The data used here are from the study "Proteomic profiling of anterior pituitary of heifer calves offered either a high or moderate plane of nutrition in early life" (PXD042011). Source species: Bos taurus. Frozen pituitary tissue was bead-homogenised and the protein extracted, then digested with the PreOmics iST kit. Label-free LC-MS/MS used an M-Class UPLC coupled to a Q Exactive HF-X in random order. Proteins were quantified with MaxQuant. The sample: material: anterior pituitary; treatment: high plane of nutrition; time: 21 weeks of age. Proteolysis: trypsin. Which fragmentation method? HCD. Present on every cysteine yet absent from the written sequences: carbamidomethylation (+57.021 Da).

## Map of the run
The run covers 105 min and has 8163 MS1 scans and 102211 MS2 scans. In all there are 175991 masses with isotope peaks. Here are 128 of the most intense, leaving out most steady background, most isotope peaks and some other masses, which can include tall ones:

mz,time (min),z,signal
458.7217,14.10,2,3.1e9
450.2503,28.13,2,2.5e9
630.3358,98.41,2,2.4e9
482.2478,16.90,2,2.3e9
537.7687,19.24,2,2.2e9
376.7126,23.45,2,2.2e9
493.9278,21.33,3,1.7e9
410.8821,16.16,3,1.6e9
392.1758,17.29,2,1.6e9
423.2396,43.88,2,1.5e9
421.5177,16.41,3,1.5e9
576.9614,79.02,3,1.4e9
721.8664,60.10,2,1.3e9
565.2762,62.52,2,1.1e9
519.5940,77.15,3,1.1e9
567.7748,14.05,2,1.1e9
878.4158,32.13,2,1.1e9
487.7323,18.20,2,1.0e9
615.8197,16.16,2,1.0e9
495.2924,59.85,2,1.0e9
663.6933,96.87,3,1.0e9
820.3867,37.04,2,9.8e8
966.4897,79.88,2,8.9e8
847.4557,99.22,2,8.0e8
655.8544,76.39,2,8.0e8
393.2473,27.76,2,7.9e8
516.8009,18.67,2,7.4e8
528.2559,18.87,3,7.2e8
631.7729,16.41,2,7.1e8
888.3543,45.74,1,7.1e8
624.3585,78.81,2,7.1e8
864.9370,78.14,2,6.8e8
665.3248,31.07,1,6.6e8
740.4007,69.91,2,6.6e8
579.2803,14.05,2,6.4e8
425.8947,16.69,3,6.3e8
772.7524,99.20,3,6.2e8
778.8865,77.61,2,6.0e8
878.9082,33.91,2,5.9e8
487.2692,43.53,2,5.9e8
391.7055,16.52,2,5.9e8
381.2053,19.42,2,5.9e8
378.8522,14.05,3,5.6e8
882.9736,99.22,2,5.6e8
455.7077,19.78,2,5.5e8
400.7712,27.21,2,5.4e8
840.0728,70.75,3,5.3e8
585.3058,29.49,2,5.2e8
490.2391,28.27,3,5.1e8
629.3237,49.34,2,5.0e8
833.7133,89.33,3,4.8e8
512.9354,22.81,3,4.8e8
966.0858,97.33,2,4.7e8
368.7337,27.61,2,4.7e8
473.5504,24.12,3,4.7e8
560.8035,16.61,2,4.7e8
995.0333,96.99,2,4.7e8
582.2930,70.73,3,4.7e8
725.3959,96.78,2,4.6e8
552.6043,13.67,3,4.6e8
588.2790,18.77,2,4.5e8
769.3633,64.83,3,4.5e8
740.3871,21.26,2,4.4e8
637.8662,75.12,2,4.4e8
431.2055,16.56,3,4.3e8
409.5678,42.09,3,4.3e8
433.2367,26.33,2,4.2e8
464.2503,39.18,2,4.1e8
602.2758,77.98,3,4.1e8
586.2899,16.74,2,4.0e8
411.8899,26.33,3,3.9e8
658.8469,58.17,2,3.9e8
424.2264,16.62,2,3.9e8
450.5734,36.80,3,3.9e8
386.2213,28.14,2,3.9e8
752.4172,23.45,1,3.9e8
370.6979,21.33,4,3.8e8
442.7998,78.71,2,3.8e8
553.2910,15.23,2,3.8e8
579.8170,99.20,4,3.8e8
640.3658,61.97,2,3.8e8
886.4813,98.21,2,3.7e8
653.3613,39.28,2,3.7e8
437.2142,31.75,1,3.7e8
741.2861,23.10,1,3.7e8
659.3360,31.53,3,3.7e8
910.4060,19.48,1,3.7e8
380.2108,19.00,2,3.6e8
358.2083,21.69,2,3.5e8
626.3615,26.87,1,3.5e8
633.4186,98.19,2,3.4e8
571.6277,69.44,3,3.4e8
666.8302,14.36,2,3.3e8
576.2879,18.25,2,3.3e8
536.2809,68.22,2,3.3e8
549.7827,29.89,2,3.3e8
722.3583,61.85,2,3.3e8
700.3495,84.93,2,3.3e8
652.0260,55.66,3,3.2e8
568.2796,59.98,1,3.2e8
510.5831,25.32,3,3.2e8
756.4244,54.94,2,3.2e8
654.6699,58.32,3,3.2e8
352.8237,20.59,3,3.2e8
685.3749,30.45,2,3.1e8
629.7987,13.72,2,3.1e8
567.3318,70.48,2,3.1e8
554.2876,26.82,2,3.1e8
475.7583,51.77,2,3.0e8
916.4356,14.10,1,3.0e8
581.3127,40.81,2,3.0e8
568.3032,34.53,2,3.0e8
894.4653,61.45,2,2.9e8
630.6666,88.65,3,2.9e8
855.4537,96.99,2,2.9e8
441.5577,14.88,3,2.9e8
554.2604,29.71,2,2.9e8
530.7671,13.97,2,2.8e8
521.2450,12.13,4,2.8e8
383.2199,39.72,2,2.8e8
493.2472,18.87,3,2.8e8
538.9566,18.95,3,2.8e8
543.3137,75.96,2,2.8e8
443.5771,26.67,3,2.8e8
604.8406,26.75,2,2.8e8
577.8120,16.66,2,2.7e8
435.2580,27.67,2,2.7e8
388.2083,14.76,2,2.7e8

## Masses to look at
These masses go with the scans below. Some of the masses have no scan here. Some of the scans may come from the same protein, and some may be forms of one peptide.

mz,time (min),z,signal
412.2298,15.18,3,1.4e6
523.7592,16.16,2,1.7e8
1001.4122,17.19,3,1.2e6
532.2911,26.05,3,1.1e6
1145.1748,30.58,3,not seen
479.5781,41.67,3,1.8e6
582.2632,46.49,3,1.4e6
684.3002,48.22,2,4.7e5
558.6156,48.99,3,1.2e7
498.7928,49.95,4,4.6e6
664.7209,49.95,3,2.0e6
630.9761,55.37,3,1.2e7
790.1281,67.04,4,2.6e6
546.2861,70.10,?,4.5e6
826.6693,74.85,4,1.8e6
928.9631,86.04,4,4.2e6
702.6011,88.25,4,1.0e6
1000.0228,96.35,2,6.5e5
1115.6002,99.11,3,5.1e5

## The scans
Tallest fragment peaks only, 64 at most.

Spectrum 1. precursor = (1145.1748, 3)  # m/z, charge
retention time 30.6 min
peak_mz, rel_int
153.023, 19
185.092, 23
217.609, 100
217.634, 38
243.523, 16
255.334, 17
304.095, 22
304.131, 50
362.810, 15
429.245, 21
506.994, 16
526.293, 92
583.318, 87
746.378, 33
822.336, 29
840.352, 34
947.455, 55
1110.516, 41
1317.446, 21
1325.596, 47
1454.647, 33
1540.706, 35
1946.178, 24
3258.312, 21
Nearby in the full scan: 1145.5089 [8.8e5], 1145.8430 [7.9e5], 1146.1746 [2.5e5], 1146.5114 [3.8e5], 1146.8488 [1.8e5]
Candidates:
  PSYGSGYQPHQGQQQSYSQSQYSNYGPPQGK (highly likely, 90%)
Ion assignments: y4+ = 429.25, y5+ = 526.29, y6+ = 583.32, y7+ = 746.38, y9+ = 947.46, y10+ = 1110.52, y12+ = 1325.60, y14+ = 1540.71, b2+ = 185.09, b8+ = 840.35, b8-H2O+ = 822.34

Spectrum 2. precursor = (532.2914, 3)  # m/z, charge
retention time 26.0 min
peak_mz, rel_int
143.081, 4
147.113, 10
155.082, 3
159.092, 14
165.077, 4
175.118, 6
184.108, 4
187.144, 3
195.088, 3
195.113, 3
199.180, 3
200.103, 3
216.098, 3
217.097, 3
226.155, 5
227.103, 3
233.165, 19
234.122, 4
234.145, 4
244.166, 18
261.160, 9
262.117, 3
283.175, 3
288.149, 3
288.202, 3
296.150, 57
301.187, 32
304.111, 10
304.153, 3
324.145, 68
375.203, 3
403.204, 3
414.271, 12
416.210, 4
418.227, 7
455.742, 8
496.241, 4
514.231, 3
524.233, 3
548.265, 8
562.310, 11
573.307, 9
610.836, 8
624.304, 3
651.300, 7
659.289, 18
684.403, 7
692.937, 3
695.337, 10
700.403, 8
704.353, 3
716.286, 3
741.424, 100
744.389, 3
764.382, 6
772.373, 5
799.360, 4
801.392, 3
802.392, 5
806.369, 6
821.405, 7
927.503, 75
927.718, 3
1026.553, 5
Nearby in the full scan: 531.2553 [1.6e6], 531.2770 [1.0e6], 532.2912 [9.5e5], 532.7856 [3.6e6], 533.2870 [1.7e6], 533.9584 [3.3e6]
Candidates:
  LFNPPPASAPGKPSSK (highly likely, 90%)
Ion assignments: y1+ = 147.11, y2+ = 234.15, y4+ = 418.23, y7+ = 700.40, y11+ = 1026.55, y12++ = 562.31, y13++ = 610.84, b2+ = 261.16, b3+ = 375.20, y3-NH3+ = 304.15, a2+ = 233.17
Probably co-isolated: HWGGNVLGPK, 2+, precursor 532.79. Ions: y2+ = 244.17, y3+ = 301.19, b2+ = 324.15, y4+ = 414.27, b6+ = 651.30, y7+ = 684.40, y8+ = 741.42, b7+ = 764.38, b8+ = 821.41, y9+ = 927.50

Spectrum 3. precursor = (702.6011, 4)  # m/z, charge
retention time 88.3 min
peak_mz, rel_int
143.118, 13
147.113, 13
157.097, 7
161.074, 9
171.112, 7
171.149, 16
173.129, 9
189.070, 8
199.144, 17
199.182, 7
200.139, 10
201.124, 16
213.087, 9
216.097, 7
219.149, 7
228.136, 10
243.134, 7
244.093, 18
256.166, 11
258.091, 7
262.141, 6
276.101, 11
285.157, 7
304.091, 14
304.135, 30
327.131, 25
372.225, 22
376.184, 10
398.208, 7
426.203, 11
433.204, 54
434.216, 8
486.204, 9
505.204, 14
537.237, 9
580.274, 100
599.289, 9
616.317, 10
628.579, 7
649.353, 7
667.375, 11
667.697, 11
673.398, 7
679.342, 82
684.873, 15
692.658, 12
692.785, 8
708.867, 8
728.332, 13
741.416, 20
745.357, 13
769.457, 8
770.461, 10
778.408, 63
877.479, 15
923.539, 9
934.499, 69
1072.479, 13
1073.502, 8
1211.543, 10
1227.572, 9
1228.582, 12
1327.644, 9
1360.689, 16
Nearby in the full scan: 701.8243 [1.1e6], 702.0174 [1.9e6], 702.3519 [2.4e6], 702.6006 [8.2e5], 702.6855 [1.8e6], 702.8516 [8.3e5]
Candidates:
  DQNFFESQESIIALCTHLQELRK via the M+1 peak (highly likely, 90%)
Ion assignments: y1+ = 147.11, y5+ = 673.40, y7+ = 923.54, y10++ = 649.35, y11++ = 684.87, y12++ = 741.42, b2+ = 244.09, b4+ = 505.20, y3-NH3++ = 200.14, y6-NH3+ = 769.46, a2+ = 216.10, y6-NH3+ M+1 = 770.46

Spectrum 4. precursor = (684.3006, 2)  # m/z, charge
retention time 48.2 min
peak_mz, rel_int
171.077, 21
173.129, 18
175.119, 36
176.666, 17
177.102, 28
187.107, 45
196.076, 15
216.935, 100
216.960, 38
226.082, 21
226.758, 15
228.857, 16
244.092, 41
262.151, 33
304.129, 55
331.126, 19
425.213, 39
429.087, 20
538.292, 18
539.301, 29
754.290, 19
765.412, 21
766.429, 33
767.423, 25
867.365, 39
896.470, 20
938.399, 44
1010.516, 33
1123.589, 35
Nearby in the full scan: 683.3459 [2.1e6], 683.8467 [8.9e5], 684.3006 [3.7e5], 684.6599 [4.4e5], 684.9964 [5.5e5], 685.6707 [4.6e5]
Candidates:
  ASGDVAIDMMDSR (almost certain, 99%)
Ion assignments: y1+ = 175.12, y2+ = 262.15, y6+ = 754.29, y7+ = 867.37, y8+ = 938.40, b4+ = 331.13

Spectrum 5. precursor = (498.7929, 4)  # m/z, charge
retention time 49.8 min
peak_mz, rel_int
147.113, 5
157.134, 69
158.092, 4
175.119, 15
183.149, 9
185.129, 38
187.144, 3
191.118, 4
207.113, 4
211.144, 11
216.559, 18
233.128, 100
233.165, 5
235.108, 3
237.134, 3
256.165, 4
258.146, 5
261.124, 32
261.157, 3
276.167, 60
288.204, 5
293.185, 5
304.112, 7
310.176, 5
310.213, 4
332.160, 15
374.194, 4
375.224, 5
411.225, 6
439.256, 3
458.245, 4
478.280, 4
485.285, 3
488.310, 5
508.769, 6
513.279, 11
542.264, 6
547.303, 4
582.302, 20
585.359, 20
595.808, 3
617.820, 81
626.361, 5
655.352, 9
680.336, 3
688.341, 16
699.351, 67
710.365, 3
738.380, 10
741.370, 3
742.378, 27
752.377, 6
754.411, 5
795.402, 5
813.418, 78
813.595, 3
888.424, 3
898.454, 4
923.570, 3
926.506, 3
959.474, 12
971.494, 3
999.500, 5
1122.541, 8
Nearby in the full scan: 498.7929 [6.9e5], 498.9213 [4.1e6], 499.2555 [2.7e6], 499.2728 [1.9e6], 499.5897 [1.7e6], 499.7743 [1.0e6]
Candidates:
  LRNELQTDKPIVPLVEK (highly likely, 90%)
Ion assignments: y1+ = 147.11, y3+ = 375.22, y4+ = 488.31, y5+ = 585.36, y5++ = 293.19, b4+ = 513.28, b5+ = 626.36, b6+ = 754.41, y2-H2O+ = 258.15, a4+ = 485.29

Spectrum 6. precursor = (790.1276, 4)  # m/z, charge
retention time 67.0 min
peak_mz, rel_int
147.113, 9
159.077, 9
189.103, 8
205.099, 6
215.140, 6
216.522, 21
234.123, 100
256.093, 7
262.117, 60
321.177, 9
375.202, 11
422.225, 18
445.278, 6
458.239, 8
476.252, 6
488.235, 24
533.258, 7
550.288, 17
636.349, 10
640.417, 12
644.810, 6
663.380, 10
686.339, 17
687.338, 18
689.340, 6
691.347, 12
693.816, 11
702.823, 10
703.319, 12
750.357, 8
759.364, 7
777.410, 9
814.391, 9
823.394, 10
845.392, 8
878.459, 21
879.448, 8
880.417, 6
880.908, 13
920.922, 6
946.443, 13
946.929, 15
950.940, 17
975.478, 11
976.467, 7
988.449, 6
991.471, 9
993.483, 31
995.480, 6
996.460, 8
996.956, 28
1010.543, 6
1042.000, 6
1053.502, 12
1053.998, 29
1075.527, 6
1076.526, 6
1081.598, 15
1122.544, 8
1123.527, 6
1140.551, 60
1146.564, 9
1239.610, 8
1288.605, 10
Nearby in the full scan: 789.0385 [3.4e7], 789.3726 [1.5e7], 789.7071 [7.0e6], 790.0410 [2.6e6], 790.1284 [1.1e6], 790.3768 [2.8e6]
Candidates:
  KGDVVHCWYTGTLQDGTVFDTNIQTSSK (almost certain, 99%)
Ion assignments: y1+ = 147.11, y3+ = 321.18, y4+ = 422.23, y5+ = 550.29, y7+ = 777.41, y8+ = 878.46, y9+ = 993.48, y10+ = 1140.55, y11+ = 1239.61, y26+++ = 991.47, b6+ = 636.35, b12++ = 702.82, b13++ = 759.36, b14++ = 823.39, b15++ = 880.91, b25+++ = 946.44, y5-NH3+ = 533.26, y9-H2O+ = 975.48, y9-NH3+ = 976.47, y9-H2O++ = 488.24, y10-H2O+ = 1122.54, y10-NH3+ = 1123.53, b12-H2O++ = 693.82, b13-H2O++ = 750.36, b14-H2O++ = 814.39, b17-H2O++ = 950.94, internal-TG = 159.08, internal-TL = 215.14, b12++ M+1 = 703.32

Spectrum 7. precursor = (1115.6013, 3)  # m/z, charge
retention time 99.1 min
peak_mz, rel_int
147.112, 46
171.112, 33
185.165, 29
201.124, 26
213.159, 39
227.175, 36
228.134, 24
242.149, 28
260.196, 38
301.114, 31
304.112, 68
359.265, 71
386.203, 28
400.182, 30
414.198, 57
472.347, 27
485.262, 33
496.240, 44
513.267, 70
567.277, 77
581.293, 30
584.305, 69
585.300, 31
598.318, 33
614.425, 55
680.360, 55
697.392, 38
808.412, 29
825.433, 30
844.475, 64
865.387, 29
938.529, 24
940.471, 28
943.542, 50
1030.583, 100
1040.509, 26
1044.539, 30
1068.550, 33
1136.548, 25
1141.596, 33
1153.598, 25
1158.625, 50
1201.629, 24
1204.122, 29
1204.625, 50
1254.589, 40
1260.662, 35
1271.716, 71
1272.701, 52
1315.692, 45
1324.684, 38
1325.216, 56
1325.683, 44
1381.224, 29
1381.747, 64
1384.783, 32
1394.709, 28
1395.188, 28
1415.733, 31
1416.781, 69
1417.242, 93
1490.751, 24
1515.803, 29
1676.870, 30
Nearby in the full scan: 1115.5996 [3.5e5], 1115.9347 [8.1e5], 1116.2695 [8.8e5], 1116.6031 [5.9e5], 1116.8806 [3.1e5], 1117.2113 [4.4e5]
Candidates:
  VADNLAIQLTAVTDDKYEILQSVDDAAIVIK (almost certain, 99%)
Ion assignments: y1+ = 147.11, y2+ = 260.20, y3+ = 359.27, y4+ = 472.35, y6+ = 614.43, y8+ = 844.48, y9+ = 943.54, y10+ = 1030.58, y11+ = 1158.63, y12+ = 1271.72, y13+ = 1384.78, y19++ = 1068.55, y21++ = 1153.60, y22++ = 1204.12, y23++ = 1260.66, y24++ = 1324.68, y25++ = 1381.22, y26++ = 1416.78, b2+ = 171.11, b4+ = 400.18, b5+ = 513.27, b6+ = 584.31, b7+ = 697.39, b8+ = 825.43, b9+ = 938.53, b22++ = 1201.63, y11-NH3+ = 1141.60, y24-H2O++ = 1315.69, b5-NH3+ = 496.24, b6-NH3+ = 567.28, b7-NH3+ = 680.36, b8-NH3+ = 808.41, internal-IV-CO = 185.17, internal-VT = 201.12, internal-IV = 213.16, internal-IL = 227.18, internal-NL = 228.13, internal-IQ = 242.15, internal-ADN = 301.11, internal-ADNL = 414.20, y22++ M+1 = 1204.63

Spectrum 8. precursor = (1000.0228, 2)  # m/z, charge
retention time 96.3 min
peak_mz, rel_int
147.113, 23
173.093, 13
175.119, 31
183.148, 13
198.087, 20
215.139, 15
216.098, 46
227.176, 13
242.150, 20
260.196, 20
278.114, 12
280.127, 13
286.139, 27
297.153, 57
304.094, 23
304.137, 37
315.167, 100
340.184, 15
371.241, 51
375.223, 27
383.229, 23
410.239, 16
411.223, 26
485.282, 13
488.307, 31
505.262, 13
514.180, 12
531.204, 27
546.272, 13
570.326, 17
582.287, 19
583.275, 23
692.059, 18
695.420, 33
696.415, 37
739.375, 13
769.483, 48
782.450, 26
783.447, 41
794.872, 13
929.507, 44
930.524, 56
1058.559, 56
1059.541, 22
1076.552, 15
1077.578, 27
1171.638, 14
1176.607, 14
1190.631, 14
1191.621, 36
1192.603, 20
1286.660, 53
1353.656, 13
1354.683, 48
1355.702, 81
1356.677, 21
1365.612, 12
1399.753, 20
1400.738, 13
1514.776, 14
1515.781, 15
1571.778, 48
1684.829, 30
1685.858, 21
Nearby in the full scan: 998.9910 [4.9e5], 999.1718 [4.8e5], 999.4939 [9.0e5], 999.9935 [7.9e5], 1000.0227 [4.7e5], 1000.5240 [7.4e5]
Candidates:
  QSVIGDIDIECPALLDLK (almost certain, 99%)
Ion assignments: y1+ = 147.11, y2+ = 260.20, y3+ = 375.22, y4+ = 488.31, y7+ = 769.48, y8+ = 929.51, y9+ = 1058.56, y10+ = 1171.64, y11+ = 1286.66, y12+ = 1399.75, y13+ = 1514.78, y14+ = 1571.78, b2+ = 216.10, b3+ = 315.17, b2-H2O+ = 198.09, b3-H2O+ = 297.15, b4-H2O+ = 410.24, b4-NH3+ = 411.22, b6-H2O+ = 582.29, b6-NH3+ = 583.28, internal-LL = 227.18, internal-IGD = 286.14, y13+ M+1 = 1515.78
Probably co-isolated: ATENDIYNFFSPLNPVR, 2+, precursor 998.99. Ions: b2+ = 173.09, y1+ = 175.12, y3+ = 371.24, y4+ = 485.28, b5+ = 531.20, y6+ = 695.42, y7+ = 782.45, y10+ = 1190.63

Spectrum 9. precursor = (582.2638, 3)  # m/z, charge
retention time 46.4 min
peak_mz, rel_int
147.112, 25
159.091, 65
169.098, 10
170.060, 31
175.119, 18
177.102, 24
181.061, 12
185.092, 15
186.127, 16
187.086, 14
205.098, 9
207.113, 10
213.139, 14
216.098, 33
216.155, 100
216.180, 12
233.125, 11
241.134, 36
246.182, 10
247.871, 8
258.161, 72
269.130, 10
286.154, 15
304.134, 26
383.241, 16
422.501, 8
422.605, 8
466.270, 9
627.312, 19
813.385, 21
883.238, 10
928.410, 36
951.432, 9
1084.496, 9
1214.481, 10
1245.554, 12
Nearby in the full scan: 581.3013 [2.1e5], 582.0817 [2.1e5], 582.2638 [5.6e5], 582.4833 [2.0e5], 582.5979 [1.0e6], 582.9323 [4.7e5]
Candidates:
  WVSQCGVDWEDHVK (almost certain, 99%)
Ion assignments: y1+ = 147.11, y2+ = 246.18, y3+ = 383.24, y5+ = 627.31, y6+ = 813.39, y7+ = 928.41, y9+ = 1084.50, b2+ = 286.15, a2+ = 258.16, immonium W = 159.09

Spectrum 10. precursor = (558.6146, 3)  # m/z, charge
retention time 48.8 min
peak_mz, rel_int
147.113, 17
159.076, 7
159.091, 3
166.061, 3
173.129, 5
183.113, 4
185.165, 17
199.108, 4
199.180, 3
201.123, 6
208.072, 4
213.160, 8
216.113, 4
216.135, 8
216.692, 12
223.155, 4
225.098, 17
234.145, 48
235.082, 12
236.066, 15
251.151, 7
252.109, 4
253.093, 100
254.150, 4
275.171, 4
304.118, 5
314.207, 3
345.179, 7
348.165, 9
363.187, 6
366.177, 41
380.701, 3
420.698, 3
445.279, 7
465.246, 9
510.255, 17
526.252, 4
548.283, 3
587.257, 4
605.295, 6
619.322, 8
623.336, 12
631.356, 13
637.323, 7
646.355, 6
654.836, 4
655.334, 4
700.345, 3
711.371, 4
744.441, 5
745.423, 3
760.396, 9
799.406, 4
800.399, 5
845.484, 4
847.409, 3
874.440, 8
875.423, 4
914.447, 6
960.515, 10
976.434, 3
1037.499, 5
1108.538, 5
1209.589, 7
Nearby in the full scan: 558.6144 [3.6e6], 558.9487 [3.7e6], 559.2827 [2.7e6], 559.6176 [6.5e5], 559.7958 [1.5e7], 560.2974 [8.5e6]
Candidates:
  DHLVTAYNHLFESK (almost certain, 99%)
Ion assignments: y1+ = 147.11, y2+ = 234.15, y3+ = 363.19, y4+ = 510.26, y5+ = 623.34, y6+ = 760.40, y6++ = 380.70, y7+ = 874.44, y8+ = 1037.50, y9+ = 1108.54, y10+ = 1209.59, y10++ = 605.30, y11++ = 654.84, y12++ = 711.37, b2+ = 253.09, b3+ = 366.18, b4+ = 465.25, b6+ = 637.32, b7+ = 800.40, b8+ = 914.45, b9++ = 526.25, y2-H2O+ = 216.14, y3-H2O+ = 345.18, b2-H2O+ = 235.08, b3-H2O+ = 348.17, b5-H2O+ = 548.28, b6-H2O+ = 619.32, a2+ = 225.10, internal-VT-CO = 173.13, internal-VT-H2O = 183.11, internal-LV-CO = 185.17, internal-VT = 201.12, internal-LV = 213.16, internal-HL-CO = 223.16, internal-HL = 251.15, internal-NH = 252.11, internal-LVT = 314.21, y11++ M+1 = 655.33

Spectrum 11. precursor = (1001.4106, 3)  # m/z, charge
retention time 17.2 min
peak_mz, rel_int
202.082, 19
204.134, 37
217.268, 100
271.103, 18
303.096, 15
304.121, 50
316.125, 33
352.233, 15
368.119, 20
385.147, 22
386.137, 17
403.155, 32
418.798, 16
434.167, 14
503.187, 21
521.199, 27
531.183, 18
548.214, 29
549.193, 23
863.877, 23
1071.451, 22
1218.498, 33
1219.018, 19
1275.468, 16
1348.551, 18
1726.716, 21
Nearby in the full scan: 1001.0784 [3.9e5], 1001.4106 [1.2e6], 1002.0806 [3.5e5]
Candidates:
  SGGNSYGSGGSSYNPGSHGGYGGSGGSSSYQGK via the M+1 peak (highly likely, 90%)
Ion assignments: y2+ = 204.13, y12+ = 1071.45, y15+ = 1348.55, y19+ = 1726.72, y19++ = 863.88, y27++ = 1218.50, b3+ = 202.08, b4+ = 316.13, b5+ = 403.16, b14+ = 1275.47, b5-H2O+ = 385.15, b5-NH3+ = 386.14, b6-H2O+ = 548.21, b6-NH3+ = 549.19

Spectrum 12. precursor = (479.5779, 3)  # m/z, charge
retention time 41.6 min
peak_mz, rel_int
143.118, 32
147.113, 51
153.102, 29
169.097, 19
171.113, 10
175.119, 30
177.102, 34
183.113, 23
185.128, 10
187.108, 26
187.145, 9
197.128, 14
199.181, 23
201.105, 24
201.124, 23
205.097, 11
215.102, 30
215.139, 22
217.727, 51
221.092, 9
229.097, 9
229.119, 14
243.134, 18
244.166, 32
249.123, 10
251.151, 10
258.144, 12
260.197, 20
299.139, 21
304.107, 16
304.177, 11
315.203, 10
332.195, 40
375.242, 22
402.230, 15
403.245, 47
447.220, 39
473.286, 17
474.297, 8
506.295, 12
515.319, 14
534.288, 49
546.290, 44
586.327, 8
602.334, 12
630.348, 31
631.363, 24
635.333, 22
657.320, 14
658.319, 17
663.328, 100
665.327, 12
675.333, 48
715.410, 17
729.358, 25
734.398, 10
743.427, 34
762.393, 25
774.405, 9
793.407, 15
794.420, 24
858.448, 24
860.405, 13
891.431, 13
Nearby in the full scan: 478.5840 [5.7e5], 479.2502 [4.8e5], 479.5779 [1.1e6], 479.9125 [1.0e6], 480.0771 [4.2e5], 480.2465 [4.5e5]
Candidates:
  RFVMEVEVDGQK (almost certain, 99%)
Ion assignments: y1+ = 147.11, y3+ = 332.20, y4+ = 447.22, y5+ = 546.29, y6+ = 675.33, y7+ = 774.41, b2+ = 304.18, b3+ = 403.25, b4+ = 534.29, b5+ = 663.33, b6+ = 762.39, b7+ = 891.43, y2-NH3+ = 258.14, y6-H2O+ = 657.32, a5+ = 635.33, a6+ = 734.40

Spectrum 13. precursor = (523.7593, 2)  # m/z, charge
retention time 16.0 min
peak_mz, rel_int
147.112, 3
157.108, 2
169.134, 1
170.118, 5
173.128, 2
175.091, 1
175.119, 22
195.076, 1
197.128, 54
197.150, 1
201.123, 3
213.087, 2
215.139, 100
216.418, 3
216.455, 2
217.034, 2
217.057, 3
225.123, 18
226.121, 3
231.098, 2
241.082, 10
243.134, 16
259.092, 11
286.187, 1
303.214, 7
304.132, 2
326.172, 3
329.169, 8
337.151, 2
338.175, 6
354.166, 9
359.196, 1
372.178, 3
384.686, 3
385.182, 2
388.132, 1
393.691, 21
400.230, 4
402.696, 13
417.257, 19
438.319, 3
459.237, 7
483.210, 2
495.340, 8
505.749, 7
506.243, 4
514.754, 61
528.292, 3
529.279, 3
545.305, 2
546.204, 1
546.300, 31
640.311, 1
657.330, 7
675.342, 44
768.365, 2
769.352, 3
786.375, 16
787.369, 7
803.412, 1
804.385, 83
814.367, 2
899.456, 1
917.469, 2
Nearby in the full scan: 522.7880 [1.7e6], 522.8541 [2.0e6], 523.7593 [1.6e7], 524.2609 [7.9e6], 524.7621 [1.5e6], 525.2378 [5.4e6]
Candidates:
  EEIEEKNR (highly likely, 85%)
  EEIEENKR (less likely, 15%)
Ion assignments under the best match: y1+ = 175.12, y3+ = 417.26, y4+ = 546.30, y5+ = 675.34, y5++ = 338.18, y7+ = 917.47, y7++ = 459.24, b2+ = 259.09, b3+ = 372.18, y1-H2O+ = 157.11, y3-NH3+ = 400.23, y4-H2O+ = 528.29, y4-NH3+ = 529.28, y5-H2O+ = 657.33, y5-H2O++ = 329.17, y7-H2O+ = 899.46, b2-H2O+ = 241.08, b3-H2O+ = 354.17, b4-H2O+ = 483.21, a2+ = 231.10, prec-H2O++ = 514.75

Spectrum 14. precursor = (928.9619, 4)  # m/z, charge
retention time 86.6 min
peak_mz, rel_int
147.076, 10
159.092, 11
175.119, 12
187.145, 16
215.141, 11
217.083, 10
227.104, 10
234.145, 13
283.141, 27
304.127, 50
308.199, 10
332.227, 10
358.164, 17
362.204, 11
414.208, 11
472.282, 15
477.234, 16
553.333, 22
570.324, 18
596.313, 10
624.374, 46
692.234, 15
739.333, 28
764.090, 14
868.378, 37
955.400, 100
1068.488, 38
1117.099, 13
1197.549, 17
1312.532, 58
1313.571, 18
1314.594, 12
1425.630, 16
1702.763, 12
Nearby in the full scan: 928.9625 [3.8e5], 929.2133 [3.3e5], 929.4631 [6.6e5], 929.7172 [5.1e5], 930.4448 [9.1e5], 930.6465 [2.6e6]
Candidates:
  DGKPLLPEAEEKPKPLSESELIDELSEDFDQSK (highly likely, 90%)
Ion assignments: y2+ = 234.15, y3+ = 362.20, y4+ = 477.23, y6+ = 739.33, y7+ = 868.38, y8+ = 955.40, y9+ = 1068.49, y10+ = 1197.55, y11+ = 1312.53, y12+ = 1425.63, b6+ = 624.37, b3-H2O+ = 283.14, internal-SE = 217.08, internal-PE = 227.10, internal-IDE = 358.16

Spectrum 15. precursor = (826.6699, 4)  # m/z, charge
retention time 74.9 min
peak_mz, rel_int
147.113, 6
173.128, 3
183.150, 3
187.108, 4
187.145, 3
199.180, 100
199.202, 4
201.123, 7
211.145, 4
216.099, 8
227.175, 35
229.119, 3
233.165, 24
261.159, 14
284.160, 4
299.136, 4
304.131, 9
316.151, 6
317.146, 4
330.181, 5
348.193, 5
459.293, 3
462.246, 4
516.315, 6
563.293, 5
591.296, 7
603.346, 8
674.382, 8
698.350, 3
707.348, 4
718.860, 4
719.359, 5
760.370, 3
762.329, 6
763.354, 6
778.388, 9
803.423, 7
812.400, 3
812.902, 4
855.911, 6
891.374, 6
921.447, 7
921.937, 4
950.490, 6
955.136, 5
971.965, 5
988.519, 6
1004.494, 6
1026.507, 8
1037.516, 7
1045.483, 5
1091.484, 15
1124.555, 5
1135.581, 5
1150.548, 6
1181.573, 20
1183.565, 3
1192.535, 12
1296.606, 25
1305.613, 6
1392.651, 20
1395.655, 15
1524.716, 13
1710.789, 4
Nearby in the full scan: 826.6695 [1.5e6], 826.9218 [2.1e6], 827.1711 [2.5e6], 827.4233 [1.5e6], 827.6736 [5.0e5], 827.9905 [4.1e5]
Candidates:
  LISQTGPVHAPIFTMSVEVDGSSFEASGPSKK (almost certain, 99%)
Ion assignments: y1+ = 147.11, y4+ = 459.29, y5+ = 516.32, y6+ = 603.35, y7+ = 674.38, y8+ = 803.42, y9+ = 950.49, y10+ = 1037.52, y11+ = 1124.56, y12+ = 1181.57, y12++ = 591.30, y13+ = 1296.61, y14+ = 1395.66, y14++ = 698.35, y15+ = 1524.72, y16++ = 812.40, y17+ = 1710.79, y17++ = 855.91, y18++ = 921.45, y19++ = 971.97, y20++ = 1045.48, y22++ = 1150.55, y30+++ = 1026.51, b2+ = 227.18, a2+ = 199.18, internal-IS-CO = 173.13, internal-PI-CO = 183.15, internal-SV = 187.11, internal-IS = 201.12, internal-PI = 211.15, internal-SQ = 216.10, internal-VE = 229.12, internal-IF-CO = 233.17, internal-IF = 261.16, internal-SQT-H2O = 299.14, internal-SVE = 316.15, internal-SQT = 317.15, y16++ M+1 = 812.90

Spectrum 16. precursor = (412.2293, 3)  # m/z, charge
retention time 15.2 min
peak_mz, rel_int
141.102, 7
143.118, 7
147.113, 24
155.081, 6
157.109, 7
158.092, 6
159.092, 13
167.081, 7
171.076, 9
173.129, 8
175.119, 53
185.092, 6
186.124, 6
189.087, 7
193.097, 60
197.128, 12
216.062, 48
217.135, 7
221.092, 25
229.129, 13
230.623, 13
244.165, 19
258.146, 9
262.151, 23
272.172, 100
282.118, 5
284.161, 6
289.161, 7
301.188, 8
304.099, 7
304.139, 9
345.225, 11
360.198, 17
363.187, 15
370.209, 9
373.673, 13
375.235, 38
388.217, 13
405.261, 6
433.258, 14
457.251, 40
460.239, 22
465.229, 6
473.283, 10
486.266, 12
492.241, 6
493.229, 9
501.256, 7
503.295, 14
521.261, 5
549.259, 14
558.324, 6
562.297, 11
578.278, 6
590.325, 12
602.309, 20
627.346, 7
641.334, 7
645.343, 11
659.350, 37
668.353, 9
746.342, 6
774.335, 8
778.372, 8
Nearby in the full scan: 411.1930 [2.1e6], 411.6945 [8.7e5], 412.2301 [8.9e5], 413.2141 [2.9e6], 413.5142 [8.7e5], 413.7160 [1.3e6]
Candidates:
  KATSLGSSQLSR (almost certain, 99%)
Ion assignments: y1+ = 175.12, y2+ = 262.15, y3+ = 375.24, y4+ = 503.30, y5+ = 590.33, b3+ = 301.19, b4+ = 388.22, b6+ = 558.32, y1-H2O+ = 157.11, y1-NH3+ = 158.09, y4-NH3+ = 486.27, y6-H2O+ = 659.35, b3-NH3+ = 284.16, b4-H2O+ = 370.21, b7-H2O+ = 627.35, internal-SLG = 258.15

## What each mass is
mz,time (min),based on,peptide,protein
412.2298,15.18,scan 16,KATSLGSSQLSR,Calpastatin (Q9XSX1)
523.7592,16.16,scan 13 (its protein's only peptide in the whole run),EEIEEKNR,ROCK1 (rests on one peptide)
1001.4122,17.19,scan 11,SGGNSYGSGGSSYNPGSHGGYGGSGGSSSYQGK via the M+1 peak,ILF3
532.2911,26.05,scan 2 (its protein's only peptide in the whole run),LFNPPPASAPGKPSSK,TAPT1 (rests on one peptide)
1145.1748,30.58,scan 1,PSYGSGYQPHQGQQQSYSQSQYSNYGPPQGK,ILF3
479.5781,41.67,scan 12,RFVMEVEVDGQK,ILF3
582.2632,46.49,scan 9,WVSQCGVDWEDHVK,ARMT1
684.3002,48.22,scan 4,ASGDVAIDMMDSR,STX5
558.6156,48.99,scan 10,DHLVTAYNHLFESK,FKBP3
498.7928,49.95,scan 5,LRNELQTDKPIVPLVEK,ARMT1
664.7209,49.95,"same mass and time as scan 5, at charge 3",LRNELQTDKPIVPLVEK,ARMT1
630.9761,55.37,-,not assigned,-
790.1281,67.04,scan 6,KGDVVHCWYTGTLQDGTVFDTNIQTSSK,FKBP3
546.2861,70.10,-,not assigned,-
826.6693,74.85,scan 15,LISQTGPVHAPIFTMSVEVDGSSFEASGPSKK,ILF3
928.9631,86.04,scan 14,DGKPLLPEAEEKPKPLSESELIDELSEDFDQSK,Calpastatin (Q9XSX1)
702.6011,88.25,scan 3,DQNFFESQESIIALCTHLQELRK via the M+1 peak,ARMT1
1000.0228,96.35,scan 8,QSVIGDIDIECPALLDLK,ACBD7
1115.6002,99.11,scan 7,VADNLAIQLTAVTDDKYEILQSVDDAAIVIK,ILF3

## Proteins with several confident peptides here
- Scans 1, 7, 11, 12 and 15: 5 peptides of Interleukin enhancer binding factor 3 (ILF3, F1MMA0). These scans cover residues 128-158, 420-451, 554-565, 743-773 and 817-849 of its 895 residues.
- Scans 3, 5 and 9: 3 peptides of Damage-control phosphatase ARMT1 (ARMT1, A3KMX8). These scans cover residues 65-81, 145-167 and 311-324 of its 441 residues.
- Scans 6 and 10: 2 peptides of Peptidyl-prolyl cis-trans isomerase FKBP3 (FKBP3, P26884). These scans cover residues 57-70 and 127-154 of its 224 residues.
- Scans 14 and 16: 2 peptides of Calpastatin (Q9XSX1). These scans cover residues 33-44 and 419-451 of its 786 residues.